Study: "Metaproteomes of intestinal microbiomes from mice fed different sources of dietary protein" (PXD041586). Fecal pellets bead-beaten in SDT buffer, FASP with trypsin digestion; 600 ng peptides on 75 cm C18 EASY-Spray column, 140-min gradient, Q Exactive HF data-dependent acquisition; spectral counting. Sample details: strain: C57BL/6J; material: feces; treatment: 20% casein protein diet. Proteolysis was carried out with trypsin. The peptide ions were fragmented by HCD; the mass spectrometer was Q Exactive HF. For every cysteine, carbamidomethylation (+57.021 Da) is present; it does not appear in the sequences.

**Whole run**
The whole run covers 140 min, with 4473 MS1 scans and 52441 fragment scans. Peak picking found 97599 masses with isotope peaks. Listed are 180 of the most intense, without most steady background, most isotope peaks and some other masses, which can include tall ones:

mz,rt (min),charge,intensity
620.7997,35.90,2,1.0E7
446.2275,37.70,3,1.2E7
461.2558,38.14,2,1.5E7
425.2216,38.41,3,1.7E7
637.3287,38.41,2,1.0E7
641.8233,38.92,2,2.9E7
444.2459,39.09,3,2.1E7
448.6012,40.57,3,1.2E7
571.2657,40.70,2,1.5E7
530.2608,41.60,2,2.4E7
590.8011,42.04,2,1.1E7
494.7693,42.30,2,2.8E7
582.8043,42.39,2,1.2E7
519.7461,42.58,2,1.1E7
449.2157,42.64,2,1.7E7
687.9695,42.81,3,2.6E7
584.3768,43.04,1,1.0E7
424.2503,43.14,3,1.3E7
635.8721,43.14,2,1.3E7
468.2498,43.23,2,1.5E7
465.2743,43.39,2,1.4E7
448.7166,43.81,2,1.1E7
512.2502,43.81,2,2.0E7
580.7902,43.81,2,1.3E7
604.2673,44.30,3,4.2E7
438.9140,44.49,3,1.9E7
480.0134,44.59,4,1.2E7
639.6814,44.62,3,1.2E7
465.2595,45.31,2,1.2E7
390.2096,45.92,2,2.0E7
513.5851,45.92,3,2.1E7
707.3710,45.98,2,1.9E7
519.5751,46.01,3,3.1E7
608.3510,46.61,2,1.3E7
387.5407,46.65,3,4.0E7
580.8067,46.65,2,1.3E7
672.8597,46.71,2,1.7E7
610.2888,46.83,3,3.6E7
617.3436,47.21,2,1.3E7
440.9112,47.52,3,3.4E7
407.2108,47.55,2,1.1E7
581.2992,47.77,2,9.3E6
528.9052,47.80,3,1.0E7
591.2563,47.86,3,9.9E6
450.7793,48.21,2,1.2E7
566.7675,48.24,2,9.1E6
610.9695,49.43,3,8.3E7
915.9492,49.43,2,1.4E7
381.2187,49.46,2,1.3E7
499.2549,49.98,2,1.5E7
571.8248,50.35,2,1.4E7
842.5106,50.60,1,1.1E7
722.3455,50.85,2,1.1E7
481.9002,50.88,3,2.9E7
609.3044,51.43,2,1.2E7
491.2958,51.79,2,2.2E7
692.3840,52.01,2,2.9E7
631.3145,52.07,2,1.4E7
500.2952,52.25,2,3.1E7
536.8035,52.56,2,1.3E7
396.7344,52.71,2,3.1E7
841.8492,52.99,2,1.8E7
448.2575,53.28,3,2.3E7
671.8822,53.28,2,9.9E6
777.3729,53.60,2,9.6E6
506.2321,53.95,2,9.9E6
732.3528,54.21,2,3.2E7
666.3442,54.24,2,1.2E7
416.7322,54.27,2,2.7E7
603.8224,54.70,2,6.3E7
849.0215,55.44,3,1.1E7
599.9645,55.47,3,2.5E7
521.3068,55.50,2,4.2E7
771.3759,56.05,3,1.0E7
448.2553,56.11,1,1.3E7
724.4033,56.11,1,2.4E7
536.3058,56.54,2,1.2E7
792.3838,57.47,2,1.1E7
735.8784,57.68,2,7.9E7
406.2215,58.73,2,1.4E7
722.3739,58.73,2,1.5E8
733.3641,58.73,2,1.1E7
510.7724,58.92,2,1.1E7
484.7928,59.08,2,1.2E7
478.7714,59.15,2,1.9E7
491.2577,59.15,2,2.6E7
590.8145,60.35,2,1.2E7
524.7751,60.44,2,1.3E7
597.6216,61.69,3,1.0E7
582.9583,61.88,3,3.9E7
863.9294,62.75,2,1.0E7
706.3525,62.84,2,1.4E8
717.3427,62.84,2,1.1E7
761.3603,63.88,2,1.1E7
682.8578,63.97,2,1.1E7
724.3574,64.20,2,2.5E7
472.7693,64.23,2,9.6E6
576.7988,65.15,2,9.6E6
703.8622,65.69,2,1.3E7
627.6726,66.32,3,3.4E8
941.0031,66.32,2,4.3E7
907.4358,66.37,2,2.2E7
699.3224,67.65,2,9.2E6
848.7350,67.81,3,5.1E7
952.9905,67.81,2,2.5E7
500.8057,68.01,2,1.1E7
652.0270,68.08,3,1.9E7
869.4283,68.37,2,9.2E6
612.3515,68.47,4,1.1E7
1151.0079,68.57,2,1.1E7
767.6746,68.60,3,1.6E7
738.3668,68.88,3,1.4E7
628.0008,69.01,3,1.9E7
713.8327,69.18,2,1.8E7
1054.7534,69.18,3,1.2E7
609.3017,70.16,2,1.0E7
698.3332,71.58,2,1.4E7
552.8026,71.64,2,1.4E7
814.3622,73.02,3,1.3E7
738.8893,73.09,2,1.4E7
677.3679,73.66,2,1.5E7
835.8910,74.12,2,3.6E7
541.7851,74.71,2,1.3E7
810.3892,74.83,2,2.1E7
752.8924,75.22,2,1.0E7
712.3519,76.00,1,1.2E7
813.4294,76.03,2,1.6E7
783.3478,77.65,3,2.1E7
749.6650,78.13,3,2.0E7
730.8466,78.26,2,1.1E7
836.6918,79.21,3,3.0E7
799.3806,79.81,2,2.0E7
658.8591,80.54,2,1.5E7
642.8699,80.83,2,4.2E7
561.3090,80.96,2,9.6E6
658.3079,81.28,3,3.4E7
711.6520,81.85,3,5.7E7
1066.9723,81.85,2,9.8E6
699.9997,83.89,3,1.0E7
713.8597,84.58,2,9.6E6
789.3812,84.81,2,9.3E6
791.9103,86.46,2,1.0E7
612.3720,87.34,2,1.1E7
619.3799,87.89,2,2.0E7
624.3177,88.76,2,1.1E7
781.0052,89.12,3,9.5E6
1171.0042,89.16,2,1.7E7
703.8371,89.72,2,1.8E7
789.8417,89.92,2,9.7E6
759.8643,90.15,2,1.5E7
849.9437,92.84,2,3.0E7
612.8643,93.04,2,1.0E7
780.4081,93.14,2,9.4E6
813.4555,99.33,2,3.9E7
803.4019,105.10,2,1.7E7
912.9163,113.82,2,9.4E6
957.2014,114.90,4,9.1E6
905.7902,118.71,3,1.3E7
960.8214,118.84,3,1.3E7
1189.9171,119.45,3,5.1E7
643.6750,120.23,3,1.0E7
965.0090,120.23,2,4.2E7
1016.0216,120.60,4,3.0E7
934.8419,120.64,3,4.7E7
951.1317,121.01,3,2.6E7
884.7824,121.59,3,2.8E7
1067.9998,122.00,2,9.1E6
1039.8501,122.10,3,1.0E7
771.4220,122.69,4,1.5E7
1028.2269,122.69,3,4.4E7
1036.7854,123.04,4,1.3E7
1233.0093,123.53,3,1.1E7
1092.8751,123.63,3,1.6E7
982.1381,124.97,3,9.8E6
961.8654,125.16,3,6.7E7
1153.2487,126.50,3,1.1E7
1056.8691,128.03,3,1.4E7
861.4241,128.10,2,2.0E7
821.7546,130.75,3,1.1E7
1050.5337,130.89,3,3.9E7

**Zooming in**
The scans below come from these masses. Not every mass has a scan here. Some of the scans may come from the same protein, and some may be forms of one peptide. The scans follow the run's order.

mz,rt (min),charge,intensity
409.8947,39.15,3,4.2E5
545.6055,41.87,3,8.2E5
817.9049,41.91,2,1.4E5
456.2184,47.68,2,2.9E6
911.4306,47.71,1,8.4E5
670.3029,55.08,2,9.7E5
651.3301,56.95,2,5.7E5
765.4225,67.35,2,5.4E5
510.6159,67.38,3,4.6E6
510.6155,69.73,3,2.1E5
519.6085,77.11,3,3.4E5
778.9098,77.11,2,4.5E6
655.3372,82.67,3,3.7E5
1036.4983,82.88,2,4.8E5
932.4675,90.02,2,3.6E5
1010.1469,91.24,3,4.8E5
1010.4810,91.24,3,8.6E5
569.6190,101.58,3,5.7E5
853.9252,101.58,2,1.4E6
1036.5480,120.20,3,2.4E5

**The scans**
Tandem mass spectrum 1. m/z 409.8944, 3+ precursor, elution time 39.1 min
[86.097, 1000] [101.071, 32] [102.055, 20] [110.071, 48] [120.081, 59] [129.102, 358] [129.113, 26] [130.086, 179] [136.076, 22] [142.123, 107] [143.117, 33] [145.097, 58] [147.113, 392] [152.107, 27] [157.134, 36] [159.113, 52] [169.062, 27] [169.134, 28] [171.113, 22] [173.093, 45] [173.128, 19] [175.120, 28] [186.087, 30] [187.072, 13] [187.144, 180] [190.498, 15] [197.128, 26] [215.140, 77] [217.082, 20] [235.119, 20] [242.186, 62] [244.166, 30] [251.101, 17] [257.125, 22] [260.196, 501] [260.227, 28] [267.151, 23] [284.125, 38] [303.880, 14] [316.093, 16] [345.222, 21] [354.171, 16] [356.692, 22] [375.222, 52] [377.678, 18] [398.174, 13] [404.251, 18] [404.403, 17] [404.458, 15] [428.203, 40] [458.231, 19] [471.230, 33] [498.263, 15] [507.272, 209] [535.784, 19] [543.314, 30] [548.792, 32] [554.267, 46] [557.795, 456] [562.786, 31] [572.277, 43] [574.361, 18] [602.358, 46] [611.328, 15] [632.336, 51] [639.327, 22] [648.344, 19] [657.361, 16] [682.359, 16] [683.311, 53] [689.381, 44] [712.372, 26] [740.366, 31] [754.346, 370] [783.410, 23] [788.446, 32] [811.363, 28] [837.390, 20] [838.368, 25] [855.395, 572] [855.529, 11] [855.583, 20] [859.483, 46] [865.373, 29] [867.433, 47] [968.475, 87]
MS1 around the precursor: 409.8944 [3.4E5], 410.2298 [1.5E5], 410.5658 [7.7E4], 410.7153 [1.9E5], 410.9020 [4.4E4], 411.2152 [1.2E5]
Proposed peptide: DAQRPGETIIK
Match confidence: likely, 80%
Source protein: Phosphatidylinositol 4-phosphate 5-kinase (CFC21_031892, A0A9R1EY79, Triticum aestivum), if the peptide is right
Annotated peaks: 86.097 (immonium L/I); 101.071 (immonium Q); 102.055 (immonium E); 129.102 (y1-H2O); 129.113 (immonium R); 130.086 (y1-NH3); 147.113 (y1); 169.062 (b2-H2O); 187.072 (b2); 187.144 (y3 2+); 197.128 (internal-TI-H2O); 215.140 (internal-TI); 242.186 (y2-H2O); 260.196 (y2); 284.125 (internal-PGE); 377.678 (b7 2+); 428.203 (b8 2+); 471.230 (b4); 754.346 (b7); 837.390 (b8-H2O); 838.368 (b8-NH3); 855.395 (b8); 968.475 (b9)

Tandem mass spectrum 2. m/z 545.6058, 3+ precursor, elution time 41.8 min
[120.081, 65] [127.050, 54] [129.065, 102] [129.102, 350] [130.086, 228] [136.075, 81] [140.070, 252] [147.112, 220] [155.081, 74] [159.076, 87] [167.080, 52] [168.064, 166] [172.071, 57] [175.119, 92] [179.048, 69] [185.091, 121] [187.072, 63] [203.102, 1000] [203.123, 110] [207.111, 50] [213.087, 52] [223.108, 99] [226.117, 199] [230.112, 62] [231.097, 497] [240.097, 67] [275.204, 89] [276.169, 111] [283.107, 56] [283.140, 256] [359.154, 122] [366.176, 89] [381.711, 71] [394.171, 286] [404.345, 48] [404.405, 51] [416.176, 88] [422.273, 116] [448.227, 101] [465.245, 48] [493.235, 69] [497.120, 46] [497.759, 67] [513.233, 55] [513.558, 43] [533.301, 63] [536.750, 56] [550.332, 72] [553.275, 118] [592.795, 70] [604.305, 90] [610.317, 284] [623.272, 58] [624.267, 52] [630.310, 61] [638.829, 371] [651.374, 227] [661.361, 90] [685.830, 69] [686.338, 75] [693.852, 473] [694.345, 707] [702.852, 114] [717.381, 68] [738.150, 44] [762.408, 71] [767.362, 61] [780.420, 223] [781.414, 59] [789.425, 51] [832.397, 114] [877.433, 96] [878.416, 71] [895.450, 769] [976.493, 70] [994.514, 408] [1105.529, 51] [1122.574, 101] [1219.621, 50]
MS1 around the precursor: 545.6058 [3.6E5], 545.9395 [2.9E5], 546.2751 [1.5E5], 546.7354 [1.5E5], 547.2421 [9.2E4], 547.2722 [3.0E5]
Proposed peptide: TEQGPQVDETQFKK
Match confidence: near certain, 99%
Source protein: Aldehyde dehydrogenase, mitochondrial (Aldh2, P47738, Mus musculus)
Annotated peaks: 120.081 (immonium F); 129.102 (y1-H2O); 130.086 (y1-NH3); 147.112 (y1); 155.081 (internal-GP); 203.102 (a2); 213.087 (b2-H2O); 226.117 (internal-PQ); 230.112 (internal-TQ); 231.097 (b2); 275.204 (y2); 276.169 (internal-FK); 283.140 (internal-QGP); 359.154 (b3); 381.711 (y6-H2O 2+); 416.176 (b4); 422.273 (y3); 448.227 (y7 2+); 497.759 (y8 2+); 513.233 (b5); 533.301 (y4-NH3); 550.332 (y4); 553.275 (y9-NH3 2+); 610.317 (y10 2+); 623.272 (b6-H2O); 624.267 (b6-NH3); 630.310 (y11-NH3 2+); 638.829 (y11 2+); 651.374 (y5); 693.852 (y12-H2O 2+); 694.345 (y12-NH3 2+); 702.852 (y12 2+); 762.408 (y6-H2O); 780.420 (y6); 877.433 (y7-H2O); 878.416 (y7-NH3); 895.450 (y7); 976.493 (y8-H2O); 994.514 (y8); 1122.574 (y9); 1219.621 (y10)

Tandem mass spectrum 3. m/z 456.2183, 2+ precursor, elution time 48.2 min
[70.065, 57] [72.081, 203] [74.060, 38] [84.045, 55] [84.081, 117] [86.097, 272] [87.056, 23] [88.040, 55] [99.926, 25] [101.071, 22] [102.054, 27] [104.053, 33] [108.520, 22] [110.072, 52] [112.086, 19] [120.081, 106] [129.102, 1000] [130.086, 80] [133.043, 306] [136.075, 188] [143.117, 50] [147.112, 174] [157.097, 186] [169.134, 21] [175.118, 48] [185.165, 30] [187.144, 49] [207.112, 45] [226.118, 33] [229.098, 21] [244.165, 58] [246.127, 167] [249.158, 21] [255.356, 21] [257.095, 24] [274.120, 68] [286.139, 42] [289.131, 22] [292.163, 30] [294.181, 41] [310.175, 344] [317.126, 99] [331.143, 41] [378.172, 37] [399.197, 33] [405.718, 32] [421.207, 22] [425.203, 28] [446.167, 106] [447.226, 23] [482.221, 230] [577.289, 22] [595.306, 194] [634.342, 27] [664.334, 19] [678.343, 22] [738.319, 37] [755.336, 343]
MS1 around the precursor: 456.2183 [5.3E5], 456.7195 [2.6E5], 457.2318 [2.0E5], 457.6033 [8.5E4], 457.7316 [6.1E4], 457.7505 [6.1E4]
Proposed peptide: GVCLGDYK
Match confidence: near certain, 99%
Source protein: Alcohol dehydrogenase 6A (class V) (Adh6a, E9Q5Z6, Mus musculus)
Annotated peaks: 72.081 (immonium V); 84.081 (immonium K-NH3); 86.097 (immonium L/I); 88.040 (immonium D); 129.102 (a2); 130.086 (y1-NH3); 133.043 (immonium C(cam)); 136.075 (immonium Y); 147.112 (y1); 157.097 (b2); 246.127 (internal-CL-CO); 274.120 (internal-CL); 286.139 (internal-LGD); 289.131 (a3); 292.163 (y2-H2O); 310.175 (y2); 317.126 (b3); 331.143 (internal-CLG); 378.172 (y6 2+); 425.203 (y3); 446.167 (internal-CLGD); 482.221 (y4); 595.306 (y5); 755.336 (y6)

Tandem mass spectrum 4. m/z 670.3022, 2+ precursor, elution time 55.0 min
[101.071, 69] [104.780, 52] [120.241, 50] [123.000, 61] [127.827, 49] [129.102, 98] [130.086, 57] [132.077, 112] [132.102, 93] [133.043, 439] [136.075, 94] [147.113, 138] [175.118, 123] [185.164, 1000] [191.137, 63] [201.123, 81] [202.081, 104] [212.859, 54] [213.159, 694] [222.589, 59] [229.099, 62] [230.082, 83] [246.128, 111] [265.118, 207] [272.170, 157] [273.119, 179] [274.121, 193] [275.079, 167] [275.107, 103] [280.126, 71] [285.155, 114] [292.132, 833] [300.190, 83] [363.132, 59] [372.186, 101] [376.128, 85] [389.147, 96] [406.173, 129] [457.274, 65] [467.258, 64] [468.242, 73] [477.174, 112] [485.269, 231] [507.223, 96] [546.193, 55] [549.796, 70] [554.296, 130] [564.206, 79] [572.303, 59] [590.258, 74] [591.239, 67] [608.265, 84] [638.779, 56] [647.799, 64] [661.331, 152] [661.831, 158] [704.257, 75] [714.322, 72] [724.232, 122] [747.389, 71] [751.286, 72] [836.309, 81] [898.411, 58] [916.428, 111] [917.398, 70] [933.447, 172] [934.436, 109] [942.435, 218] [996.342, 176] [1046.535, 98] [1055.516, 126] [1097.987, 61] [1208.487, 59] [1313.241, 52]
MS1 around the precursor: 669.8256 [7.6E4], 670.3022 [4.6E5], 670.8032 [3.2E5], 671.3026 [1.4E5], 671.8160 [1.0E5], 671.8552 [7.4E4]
Proposed peptide: IVSNASCTTNCL
Match confidence: near certain, 99%
Source protein: Glyceraldehyde-3-phosphate dehydrogenase (Gapdh, P16858, Mus musculus) (or a close relative)
Annotated peaks: 132.102 (y1); 133.043 (immonium C(cam)); 185.164 (a2); 202.081 (internal-SN); 213.159 (b2); 273.119 (internal-SNA); 274.121 (y2-H2O); 275.079 (internal-NC); 292.132 (y2); 300.190 (b3); 363.132 (internal-CTT); 372.186 (internal-VSNA); 376.128 (internal-TNC); 389.147 (y3-NH3); 406.173 (y3); 457.274 (a5); 467.258 (b5-H2O); 468.242 (b5-NH3); 477.174 (internal-CTTN); 485.269 (b5); 507.223 (y4); 554.296 (b6-H2O); 572.303 (b6); 590.258 (y5-H2O); 591.239 (y5-NH3); 608.265 (y5); 714.322 (b7-H2O); 916.428 (b9-H2O); 917.398 (b9-NH3); 934.436 (b9); 1208.487 (b11)

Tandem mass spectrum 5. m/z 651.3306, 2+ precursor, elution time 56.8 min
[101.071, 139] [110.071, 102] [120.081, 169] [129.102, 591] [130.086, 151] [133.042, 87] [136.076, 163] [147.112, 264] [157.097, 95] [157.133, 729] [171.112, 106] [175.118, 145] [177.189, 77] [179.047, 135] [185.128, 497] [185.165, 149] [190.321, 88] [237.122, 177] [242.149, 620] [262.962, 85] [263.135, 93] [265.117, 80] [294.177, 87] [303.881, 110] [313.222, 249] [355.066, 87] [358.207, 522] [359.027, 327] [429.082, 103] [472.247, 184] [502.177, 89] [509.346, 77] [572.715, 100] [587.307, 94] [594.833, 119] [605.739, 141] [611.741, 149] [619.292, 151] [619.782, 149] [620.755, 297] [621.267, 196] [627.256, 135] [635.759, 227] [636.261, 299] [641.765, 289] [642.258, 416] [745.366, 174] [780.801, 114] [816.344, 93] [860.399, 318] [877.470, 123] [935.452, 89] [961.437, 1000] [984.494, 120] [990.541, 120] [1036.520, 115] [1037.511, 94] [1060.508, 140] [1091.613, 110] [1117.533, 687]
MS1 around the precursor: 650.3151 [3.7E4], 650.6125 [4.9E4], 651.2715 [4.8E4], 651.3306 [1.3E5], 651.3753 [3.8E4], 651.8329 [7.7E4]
Proposed peptide: ALGVTDCLNPNK
Match confidence: near certain, 99%
Source protein: Alcohol dehydrogenase 6A (class V) (Adh6a, E9Q5Z6, Mus musculus)
Annotated peaks: 129.102 (y1-H2O); 130.086 (y1-NH3); 133.042 (immonium C(cam)); 147.112 (y1); 157.097 (internal-GV); 157.133 (a2); 171.112 (internal-LG); 185.128 (b2); 242.149 (b3); 358.207 (y3); 472.247 (y4); 745.366 (y6); 860.399 (y7); 961.437 (y8); 1060.508 (y9); 1117.533 (y10)

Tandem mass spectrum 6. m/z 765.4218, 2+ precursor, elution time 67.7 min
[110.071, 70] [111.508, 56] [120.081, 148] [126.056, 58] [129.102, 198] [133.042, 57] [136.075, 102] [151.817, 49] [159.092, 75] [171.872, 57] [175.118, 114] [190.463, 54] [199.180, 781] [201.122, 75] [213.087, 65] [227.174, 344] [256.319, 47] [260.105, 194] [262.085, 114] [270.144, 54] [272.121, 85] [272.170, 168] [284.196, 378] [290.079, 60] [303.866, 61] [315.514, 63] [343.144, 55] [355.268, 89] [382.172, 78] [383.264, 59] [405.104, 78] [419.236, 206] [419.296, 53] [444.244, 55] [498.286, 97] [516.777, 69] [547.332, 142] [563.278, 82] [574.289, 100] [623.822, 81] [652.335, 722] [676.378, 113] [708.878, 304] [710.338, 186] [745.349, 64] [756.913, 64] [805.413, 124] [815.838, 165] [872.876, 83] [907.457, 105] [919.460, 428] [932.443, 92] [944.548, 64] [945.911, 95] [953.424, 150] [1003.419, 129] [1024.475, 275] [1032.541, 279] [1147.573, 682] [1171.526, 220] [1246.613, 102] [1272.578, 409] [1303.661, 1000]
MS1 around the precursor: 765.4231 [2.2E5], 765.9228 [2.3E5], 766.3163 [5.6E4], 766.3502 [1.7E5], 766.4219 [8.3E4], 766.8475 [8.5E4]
Proposed peptide: IIGVDINEEKFPR
Match confidence: near certain, 99%
Source protein: Alcohol dehydrogenase 6A (class V) (Adh6a, E9Q5Z6, Mus musculus)
Annotated peaks: 120.081 (immonium F); 175.118 (y1); 199.180 (a2); 227.174 (b2); 272.121 (internal-GVD); 272.170 (y2); 284.196 (b3); 355.268 (a4); 383.264 (b4); 419.236 (y3); 498.286 (b5); 516.777 (y8 2+); 547.332 (y4); 574.289 (y9 2+); 623.822 (y10 2+); 652.335 (y11 2+); 676.378 (y5); 708.878 (y12 2+); 756.913 (precursor-NH3 2+); 805.413 (y6); 919.460 (y7); 1032.541 (y8); 1147.573 (y9); 1303.661 (y11)

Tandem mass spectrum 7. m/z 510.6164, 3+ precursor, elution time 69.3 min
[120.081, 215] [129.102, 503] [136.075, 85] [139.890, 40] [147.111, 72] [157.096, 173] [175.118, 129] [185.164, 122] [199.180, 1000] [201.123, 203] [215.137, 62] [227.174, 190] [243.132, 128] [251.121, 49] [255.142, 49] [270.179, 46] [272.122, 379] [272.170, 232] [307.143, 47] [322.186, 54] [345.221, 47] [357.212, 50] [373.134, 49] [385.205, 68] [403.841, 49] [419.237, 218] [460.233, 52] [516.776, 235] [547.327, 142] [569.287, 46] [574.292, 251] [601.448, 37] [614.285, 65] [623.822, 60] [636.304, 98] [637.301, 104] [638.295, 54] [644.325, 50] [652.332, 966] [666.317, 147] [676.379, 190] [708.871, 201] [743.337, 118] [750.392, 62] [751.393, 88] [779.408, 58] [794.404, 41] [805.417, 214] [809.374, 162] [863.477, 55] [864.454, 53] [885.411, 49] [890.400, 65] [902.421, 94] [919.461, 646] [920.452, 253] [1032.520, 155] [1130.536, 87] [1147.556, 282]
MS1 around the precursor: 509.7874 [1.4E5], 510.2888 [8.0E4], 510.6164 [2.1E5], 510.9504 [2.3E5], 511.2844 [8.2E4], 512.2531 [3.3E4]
Same neutral mass as scan 6, at another charge, but 2 min later. The peaks in common include scan 6's y5, y6, y7, y8 2+, y9 2+, y10 2+, y11 2+ and y12 2+.
Proposed peptide: IIGVDINEEKFPR
Match confidence: near certain, 99%
Source protein: Alcohol dehydrogenase 6A (class V) (Adh6a, E9Q5Z6, Mus musculus)
Annotated peaks: 120.081 (immonium F); 129.102 (internal-GV-CO); 157.096 (internal-GV); 175.118 (y1); 199.180 (a2); 227.174 (b2); 255.142 (y2-NH3); 270.179 (internal-IGV); 272.122 (internal-GVD); 272.170 (y2); 373.134 (internal-NEE); 385.205 (internal-IGVD); 419.237 (y3); 460.233 (y7 2+); 516.776 (y8 2+); 547.327 (y4); 574.292 (y9 2+); 623.822 (y10 2+); 652.332 (y11 2+); 676.379 (y5); 708.871 (y12 2+); 805.417 (y6); 919.461 (y7); 1130.536 (y9-NH3)

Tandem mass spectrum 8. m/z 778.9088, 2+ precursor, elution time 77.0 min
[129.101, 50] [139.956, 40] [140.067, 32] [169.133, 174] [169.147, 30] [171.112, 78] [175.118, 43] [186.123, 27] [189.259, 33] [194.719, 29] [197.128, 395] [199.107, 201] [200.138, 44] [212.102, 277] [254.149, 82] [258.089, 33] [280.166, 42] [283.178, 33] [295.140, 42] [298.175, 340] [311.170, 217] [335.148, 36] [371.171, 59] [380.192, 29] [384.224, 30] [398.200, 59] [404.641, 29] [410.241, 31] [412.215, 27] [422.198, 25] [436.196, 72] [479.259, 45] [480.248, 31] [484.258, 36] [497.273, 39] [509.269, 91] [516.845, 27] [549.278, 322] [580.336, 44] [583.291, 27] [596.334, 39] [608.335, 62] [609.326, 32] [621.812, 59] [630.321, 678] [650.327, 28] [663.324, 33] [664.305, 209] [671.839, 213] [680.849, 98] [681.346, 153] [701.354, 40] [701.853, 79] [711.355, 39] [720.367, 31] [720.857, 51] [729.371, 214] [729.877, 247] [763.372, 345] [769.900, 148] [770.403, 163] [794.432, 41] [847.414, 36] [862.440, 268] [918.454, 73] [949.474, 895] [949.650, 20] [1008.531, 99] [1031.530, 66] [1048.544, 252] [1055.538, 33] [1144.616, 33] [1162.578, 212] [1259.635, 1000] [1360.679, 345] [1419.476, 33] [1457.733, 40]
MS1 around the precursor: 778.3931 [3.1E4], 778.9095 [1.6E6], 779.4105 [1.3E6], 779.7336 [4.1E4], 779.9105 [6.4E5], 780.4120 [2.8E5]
Proposed peptide: VPTPNVSVVDLTCR
Match confidence: near certain, 99%
Source protein: Glyceraldehyde-3-phosphate dehydrogenase (Gapdh, P16858, Mus musculus) (or a close relative)
Annotated peaks: 169.133 (a2); 171.112 (internal-PT-CO); 175.118 (y1); 197.128 (b2); 199.107 (internal-PT); 212.102 (internal-PN); 280.166 (b3-H2O); 298.175 (b3); 311.170 (internal-PNV); 335.148 (y2); 398.200 (internal-PNVS); 412.215 (internal-TPNV); 436.196 (y3); 497.273 (internal-PNVSV); 509.269 (b5); 549.278 (y4); 596.334 (internal-PNVSVV); 608.335 (b6); 621.812 (y11-NH3 2+); 630.321 (y11 2+); 664.305 (y5); 671.839 (y12-H2O 2+); 680.849 (y12 2+); 681.346 (y12 2+ M+1); 720.367 (y13-H2O 2+); 720.857 (y13-NH3 2+); 729.371 (y13 2+); 729.877 (y13 2+ M+1); 763.372 (y6); 769.900 (precursor-H2O 2+); 770.403 (precursor-H2O 2+ M+1); 794.432 (b8); 862.440 (y7); 949.474 (y8); 1008.531 (b10); 1048.544 (y9); 1162.578 (y10); 1259.635 (y11); 1360.679 (y12); 1457.733 (y13)

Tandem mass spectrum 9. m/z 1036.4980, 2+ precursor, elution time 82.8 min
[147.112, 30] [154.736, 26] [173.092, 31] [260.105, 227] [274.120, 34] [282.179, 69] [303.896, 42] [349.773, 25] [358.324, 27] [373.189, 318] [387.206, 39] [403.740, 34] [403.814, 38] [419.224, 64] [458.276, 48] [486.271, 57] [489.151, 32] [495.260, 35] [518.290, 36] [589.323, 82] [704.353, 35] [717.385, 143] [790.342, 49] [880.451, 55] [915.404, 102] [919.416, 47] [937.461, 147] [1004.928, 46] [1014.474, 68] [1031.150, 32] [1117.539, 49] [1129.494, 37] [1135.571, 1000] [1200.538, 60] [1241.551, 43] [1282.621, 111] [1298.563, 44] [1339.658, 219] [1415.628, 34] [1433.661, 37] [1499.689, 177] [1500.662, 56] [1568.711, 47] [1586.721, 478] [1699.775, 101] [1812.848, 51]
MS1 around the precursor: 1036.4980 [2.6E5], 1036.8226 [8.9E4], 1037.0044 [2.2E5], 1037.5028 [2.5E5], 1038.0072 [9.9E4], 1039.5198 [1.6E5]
Proposed peptide: VCLISCGFPTGYGAAVNSAK
Match confidence: near certain, 99%
Source protein: Alcohol dehydrogenase 6A (class V) (Adh6a, E9Q5Z6, Mus musculus)
Annotated peaks: 147.112 (y1); 260.105 (b2); 274.120 (internal-CL); 373.189 (b3); 387.206 (internal-CLI); 419.224 (y4); 458.276 (a4); 486.271 (b4); 518.290 (y5); 589.323 (y6); 717.385 (y8); 880.451 (y9); 919.416 (b8-H2O); 937.461 (y10); 1135.571 (y12); 1339.658 (y14); 1499.689 (y15); 1568.711 (y16-H2O); 1586.721 (y16)

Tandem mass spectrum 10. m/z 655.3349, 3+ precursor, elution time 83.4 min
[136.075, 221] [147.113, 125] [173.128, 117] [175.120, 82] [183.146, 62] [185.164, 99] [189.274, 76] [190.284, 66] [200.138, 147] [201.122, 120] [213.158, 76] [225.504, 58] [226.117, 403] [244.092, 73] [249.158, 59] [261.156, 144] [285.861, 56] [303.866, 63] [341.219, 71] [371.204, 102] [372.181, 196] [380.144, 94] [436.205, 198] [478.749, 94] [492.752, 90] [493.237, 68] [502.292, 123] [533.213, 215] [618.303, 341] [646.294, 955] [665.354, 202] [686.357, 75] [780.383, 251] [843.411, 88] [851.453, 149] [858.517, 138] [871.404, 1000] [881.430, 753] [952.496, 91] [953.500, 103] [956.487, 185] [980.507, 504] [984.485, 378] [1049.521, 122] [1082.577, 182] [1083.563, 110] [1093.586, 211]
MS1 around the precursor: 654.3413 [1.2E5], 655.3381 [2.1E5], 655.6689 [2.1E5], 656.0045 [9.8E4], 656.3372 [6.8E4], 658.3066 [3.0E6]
Proposed peptide: TRDCIPQIVTDYLQNK
Match confidence: near certain, 99%
Source protein: Alcohol dehydrogenase 6A (class V) (Adh6a, E9Q5Z6, Mus musculus)
Annotated peaks: 136.075 (immonium Y); 147.113 (y1); 173.128 (internal-VT-CO); 185.164 (internal-IV-CO); 201.122 (internal-VT); 213.158 (internal-IV); 226.117 (internal-PQ); 261.156 (y2); 341.219 (internal-QIV); 371.204 (y3-H2O); 372.181 (b6 2+); 380.144 (internal-TDY); 436.205 (b7 2+); 492.752 (b8 2+); 502.292 (y4); 533.213 (b4); 618.303 (a5); 646.294 (b5); 665.354 (y5); 780.383 (y6); 843.411 (b14-H2O 2+); 871.404 (b7); 881.430 (y7); 980.507 (y8); 984.485 (b8); 1083.563 (b9); 1093.586 (y9)

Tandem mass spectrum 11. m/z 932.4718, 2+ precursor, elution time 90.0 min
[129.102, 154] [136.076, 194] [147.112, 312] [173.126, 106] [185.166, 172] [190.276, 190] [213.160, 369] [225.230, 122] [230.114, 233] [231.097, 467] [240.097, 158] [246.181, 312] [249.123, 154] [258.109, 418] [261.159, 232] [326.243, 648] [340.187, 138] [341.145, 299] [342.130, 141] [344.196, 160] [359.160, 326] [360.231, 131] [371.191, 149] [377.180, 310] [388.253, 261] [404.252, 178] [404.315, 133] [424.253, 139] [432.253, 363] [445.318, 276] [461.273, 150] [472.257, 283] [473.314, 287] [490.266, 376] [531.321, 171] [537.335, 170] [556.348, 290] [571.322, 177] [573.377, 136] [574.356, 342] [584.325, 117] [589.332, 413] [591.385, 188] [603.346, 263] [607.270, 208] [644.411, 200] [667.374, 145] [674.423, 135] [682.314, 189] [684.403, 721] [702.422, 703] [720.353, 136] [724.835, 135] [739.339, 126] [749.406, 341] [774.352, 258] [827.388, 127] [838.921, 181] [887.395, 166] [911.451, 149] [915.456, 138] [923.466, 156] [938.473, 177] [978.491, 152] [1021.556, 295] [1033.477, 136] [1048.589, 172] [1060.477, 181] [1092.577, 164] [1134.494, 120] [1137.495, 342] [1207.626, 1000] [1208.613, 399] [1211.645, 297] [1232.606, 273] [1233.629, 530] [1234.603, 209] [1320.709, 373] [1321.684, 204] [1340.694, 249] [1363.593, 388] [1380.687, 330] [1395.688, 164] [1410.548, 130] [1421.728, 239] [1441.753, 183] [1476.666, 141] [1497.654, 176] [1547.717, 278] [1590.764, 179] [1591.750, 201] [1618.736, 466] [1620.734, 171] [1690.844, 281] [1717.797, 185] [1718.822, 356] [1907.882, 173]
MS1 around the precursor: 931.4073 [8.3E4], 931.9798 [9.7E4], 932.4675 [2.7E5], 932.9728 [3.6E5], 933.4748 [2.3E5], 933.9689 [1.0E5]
Proposed peptide: TSSFTEYTVVPEIAAVK + a sodium ion in place of a proton (+21.982 Da) (site open)
Match confidence: very likely, 90%
Source protein: Alcohol dehydrogenase 6A (class V) (Adh6a, E9Q5Z6, Mus musculus)
Annotated peaks: 129.102 (y1-H2O); 136.076 (immonium Y); 147.112 (y1); 246.181 (y2); 258.109 (b3-H2O); 388.253 (y4); 749.406 (y7); 923.466 (precursor-H2O 2+); 1048.589 (y10); 1211.645 (y11); 1340.694 (y12); 1363.593 (b12); 1441.753 (y13); 1476.666 (b13); 1547.717 (b14); 1618.736 (b15); 1717.797 (b16)

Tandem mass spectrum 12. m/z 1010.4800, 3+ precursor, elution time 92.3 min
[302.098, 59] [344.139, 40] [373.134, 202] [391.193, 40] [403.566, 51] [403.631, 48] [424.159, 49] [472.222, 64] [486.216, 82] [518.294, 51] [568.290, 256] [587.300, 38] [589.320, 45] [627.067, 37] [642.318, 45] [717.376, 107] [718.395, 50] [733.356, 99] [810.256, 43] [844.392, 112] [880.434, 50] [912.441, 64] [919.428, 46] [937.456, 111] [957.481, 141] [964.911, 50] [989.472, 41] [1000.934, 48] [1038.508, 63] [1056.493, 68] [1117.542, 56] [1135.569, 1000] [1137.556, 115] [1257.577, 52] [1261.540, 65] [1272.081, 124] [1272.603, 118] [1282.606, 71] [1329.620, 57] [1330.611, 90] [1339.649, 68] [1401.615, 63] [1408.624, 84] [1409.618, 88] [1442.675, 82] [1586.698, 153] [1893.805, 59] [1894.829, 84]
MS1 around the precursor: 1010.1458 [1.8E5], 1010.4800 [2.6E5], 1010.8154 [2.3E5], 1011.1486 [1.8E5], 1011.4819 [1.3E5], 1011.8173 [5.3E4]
Proposed peptide: IDDAAPMDKVCLISCGFPTGYGAAVNSAK selected as M+1
Match confidence: very likely, 90%
Source protein: Alcohol dehydrogenase 6A (class V) (Adh6a, E9Q5Z6, Mus musculus)
Annotated peaks: 344.139 (b3); 373.134 (internal-DDAA); 486.216 (b5); 518.294 (y5); 568.290 (y12 2+); 589.320 (y6); 717.376 (y8); 880.434 (y9); 937.456 (y10); 1038.508 (y11); 1056.493 (b10); 1117.542 (y12-H2O); 1135.569 (y12); 1272.081 (y24 2+); 1282.606 (y13); 1329.620 (b12); 1339.649 (y14); 1442.675 (b13); 1586.698 (y16); 1893.805 (b17)

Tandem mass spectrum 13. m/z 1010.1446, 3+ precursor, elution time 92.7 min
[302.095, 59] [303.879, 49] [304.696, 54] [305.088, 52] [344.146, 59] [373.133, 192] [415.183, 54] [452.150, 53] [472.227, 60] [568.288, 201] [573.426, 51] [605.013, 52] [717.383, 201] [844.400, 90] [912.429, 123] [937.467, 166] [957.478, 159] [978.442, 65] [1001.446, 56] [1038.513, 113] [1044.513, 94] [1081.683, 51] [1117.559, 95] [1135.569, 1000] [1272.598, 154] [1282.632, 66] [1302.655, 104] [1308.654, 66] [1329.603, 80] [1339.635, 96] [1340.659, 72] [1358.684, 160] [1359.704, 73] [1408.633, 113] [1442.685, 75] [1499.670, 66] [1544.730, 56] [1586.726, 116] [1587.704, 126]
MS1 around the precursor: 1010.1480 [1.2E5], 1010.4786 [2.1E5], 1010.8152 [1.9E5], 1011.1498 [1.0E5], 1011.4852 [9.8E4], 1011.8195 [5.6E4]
Compared with scan 9, the neutral mass is about 956.43 Da heavier. The peaks in common include scan 9's y8, y10, y12, y14, y15 and y16. Shifted by that mass: scan 9's b3 to 1329.603 (b12 here), b4 to 1442.685 (b13 here).
Proposed peptide: IDDAAPMDKVCLISCGFPTGYGAAVNSAK
Match confidence: very likely, 90%
Source protein: Alcohol dehydrogenase 6A (class V) (Adh6a, E9Q5Z6, Mus musculus)
Annotated peaks: 302.095 (internal-DDA); 305.088 (internal-SCG); 344.146 (b3); 373.133 (internal-DDAA); 415.183 (b4); 568.288 (y12 2+); 717.383 (y8); 937.467 (y10); 978.442 (y19-NH3 2+); 1038.513 (y11); 1117.559 (y12-H2O); 1135.569 (y12); 1282.632 (y13); 1329.603 (b12); 1339.635 (y14); 1442.685 (b13); 1499.670 (y15); 1586.726 (y16)

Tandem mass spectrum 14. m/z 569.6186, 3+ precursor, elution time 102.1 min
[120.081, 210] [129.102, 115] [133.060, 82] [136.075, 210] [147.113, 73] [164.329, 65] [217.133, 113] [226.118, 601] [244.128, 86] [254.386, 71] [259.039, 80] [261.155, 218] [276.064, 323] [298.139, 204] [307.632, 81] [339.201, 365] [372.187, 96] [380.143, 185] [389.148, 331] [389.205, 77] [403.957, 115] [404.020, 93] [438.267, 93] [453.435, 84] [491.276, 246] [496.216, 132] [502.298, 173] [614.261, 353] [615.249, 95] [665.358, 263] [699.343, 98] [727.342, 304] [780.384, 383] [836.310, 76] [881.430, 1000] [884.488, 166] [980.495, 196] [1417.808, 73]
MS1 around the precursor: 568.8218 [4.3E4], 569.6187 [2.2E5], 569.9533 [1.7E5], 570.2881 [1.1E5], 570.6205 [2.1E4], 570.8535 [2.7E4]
Against scan 10, the neutral mass is about 257.15 Da lighter. Shared peaks include that scan's y1, y2, y4, y5, y6, y7 and y8. Shifted by that mass: scan 10's b4 to 276.064 (b2 here), b5 to 389.148 (b3 here), b7 to 614.261 (b5 here), b8 to 727.342 (b6 here).
Proposed peptide: DCIPQIVTDYLQNK
Match confidence: near certain, 99%
Source protein: Alcohol dehydrogenase 6A (class V) (Adh6a, E9Q5Z6, Mus musculus)
Annotated peaks: 129.102 (y1-H2O); 136.075 (immonium Y); 147.113 (y1); 226.118 (internal-PQ); 244.128 (y2-NH3); 261.155 (y2); 276.064 (b2); 339.201 (internal-IPQ); 372.187 (y3-NH3); 380.143 (internal-TDY); 389.148 (b3); 438.267 (internal-PQIV); 502.298 (y4); 614.261 (b5); 665.358 (y5); 699.343 (a6); 727.342 (b6); 780.384 (y6); 881.430 (y7); 980.495 (y8)

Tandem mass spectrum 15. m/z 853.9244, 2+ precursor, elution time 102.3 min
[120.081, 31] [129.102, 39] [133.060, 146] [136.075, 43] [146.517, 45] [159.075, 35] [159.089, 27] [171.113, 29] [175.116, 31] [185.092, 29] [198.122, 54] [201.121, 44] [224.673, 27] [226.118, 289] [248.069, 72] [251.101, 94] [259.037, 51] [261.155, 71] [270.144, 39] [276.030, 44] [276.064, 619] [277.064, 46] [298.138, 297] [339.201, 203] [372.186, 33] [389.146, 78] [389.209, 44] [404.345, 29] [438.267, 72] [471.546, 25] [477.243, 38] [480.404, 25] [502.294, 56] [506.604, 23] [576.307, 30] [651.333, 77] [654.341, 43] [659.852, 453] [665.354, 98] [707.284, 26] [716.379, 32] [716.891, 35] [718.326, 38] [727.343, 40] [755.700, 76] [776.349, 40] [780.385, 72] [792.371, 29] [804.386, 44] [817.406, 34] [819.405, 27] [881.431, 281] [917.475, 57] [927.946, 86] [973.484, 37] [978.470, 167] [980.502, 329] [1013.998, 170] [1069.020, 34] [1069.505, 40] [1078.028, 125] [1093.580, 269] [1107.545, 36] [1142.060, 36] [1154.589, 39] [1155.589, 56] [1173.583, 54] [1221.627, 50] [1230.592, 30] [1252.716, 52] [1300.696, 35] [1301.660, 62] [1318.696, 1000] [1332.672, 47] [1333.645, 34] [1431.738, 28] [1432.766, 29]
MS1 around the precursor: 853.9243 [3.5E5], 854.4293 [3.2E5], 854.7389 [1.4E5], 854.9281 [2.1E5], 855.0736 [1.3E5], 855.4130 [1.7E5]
Same neutral mass as scan 14, in a different charge state and at about the same time. The peaks in common include that scan's b3, b6, y2, y4, y5, y6, y7 and y8.
Proposed peptide: DCIPQIVTDYLQNK
Match confidence: near certain, 99%
Source protein: Alcohol dehydrogenase 6A (class V) (Adh6a, E9Q5Z6, Mus musculus)
Annotated peaks: 129.102 (y1-H2O); 136.075 (immonium Y); 198.122 (internal-PQ-CO); 201.121 (internal-VT); 226.118 (internal-PQ); 248.069 (a2); 261.155 (y2); 276.064 (b2); 339.201 (internal-IPQ); 372.186 (y3-NH3); 389.146 (b3); 389.209 (y3); 438.267 (internal-PQIV); 502.294 (y4); 651.333 (y11-NH3 2+); 654.341 (internal-PQIVTD); 659.852 (y11 2+); 665.354 (y5); 716.379 (y12 2+); 727.343 (b6); 780.385 (y6); 881.431 (y7); 980.502 (y8); 1093.580 (y9); 1221.627 (y10); 1300.696 (y11-H2O); 1301.660 (y11-NH3); 1318.696 (y11)

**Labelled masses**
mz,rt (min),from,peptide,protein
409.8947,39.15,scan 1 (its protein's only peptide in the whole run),DAQRPGETIIK (uncertain),"Phosphatidylinositol 4-phosphate 5-kinase (A0A9R1EY79), if the peptide is right (rests on one peptide)"
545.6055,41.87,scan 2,TEQGPQVDETQFKK,Aldh2
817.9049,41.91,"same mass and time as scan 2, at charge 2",TEQGPQVDETQFKK,Aldh2
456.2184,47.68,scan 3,GVCLGDYK,Adh6a
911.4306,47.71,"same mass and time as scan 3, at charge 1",GVCLGDYK,Adh6a
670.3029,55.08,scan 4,IVSNASCTTNCL,Gapdh (or a close relative)
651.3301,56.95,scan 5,ALGVTDCLNPNK,Adh6a
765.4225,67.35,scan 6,IIGVDINEEKFPR,Adh6a
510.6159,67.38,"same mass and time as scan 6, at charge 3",IIGVDINEEKFPR,Adh6a
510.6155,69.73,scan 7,IIGVDINEEKFPR,Adh6a
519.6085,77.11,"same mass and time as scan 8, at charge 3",VPTPNVSVVDLTCR,Gapdh (or a close relative)
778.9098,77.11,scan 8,VPTPNVSVVDLTCR,Gapdh (or a close relative)
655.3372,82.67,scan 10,TRDCIPQIVTDYLQNK,Adh6a
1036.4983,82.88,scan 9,VCLISCGFPTGYGAAVNSAK,Adh6a
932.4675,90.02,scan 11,"TSSFTEYTVVPEIAAVK, carrying a sodium ion in place of a proton (+21.982 Da) at an undetermined site",Adh6a
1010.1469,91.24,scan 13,IDDAAPMDKVCLISCGFPTGYGAAVNSAK,Adh6a
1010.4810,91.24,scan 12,IDDAAPMDKVCLISCGFPTGYGAAVNSAK selected as M+1,Adh6a
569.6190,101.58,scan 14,DCIPQIVTDYLQNK,Adh6a
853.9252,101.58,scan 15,DCIPQIVTDYLQNK,Adh6a
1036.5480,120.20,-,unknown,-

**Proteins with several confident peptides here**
- Scans 3, 5, 6, 7, 9, 10, 11, 12, 13, 14 and 15: 8 peptides of Alcohol dehydrogenase 6A (class V) (Adh6a, E9Q5Z6, Mus musculus). These scans cover residues 144-189, 220-232, 235-246 and 317-340 of its 375 residues.
- Scans 4 and 8: 2 peptides of Glyceraldehyde-3-phosphate dehydrogenase (Gapdh, P16858, Mus musculus). These scans cover residues 144-155 and 233-246 of its 333 residues. Each could also come from a close relative.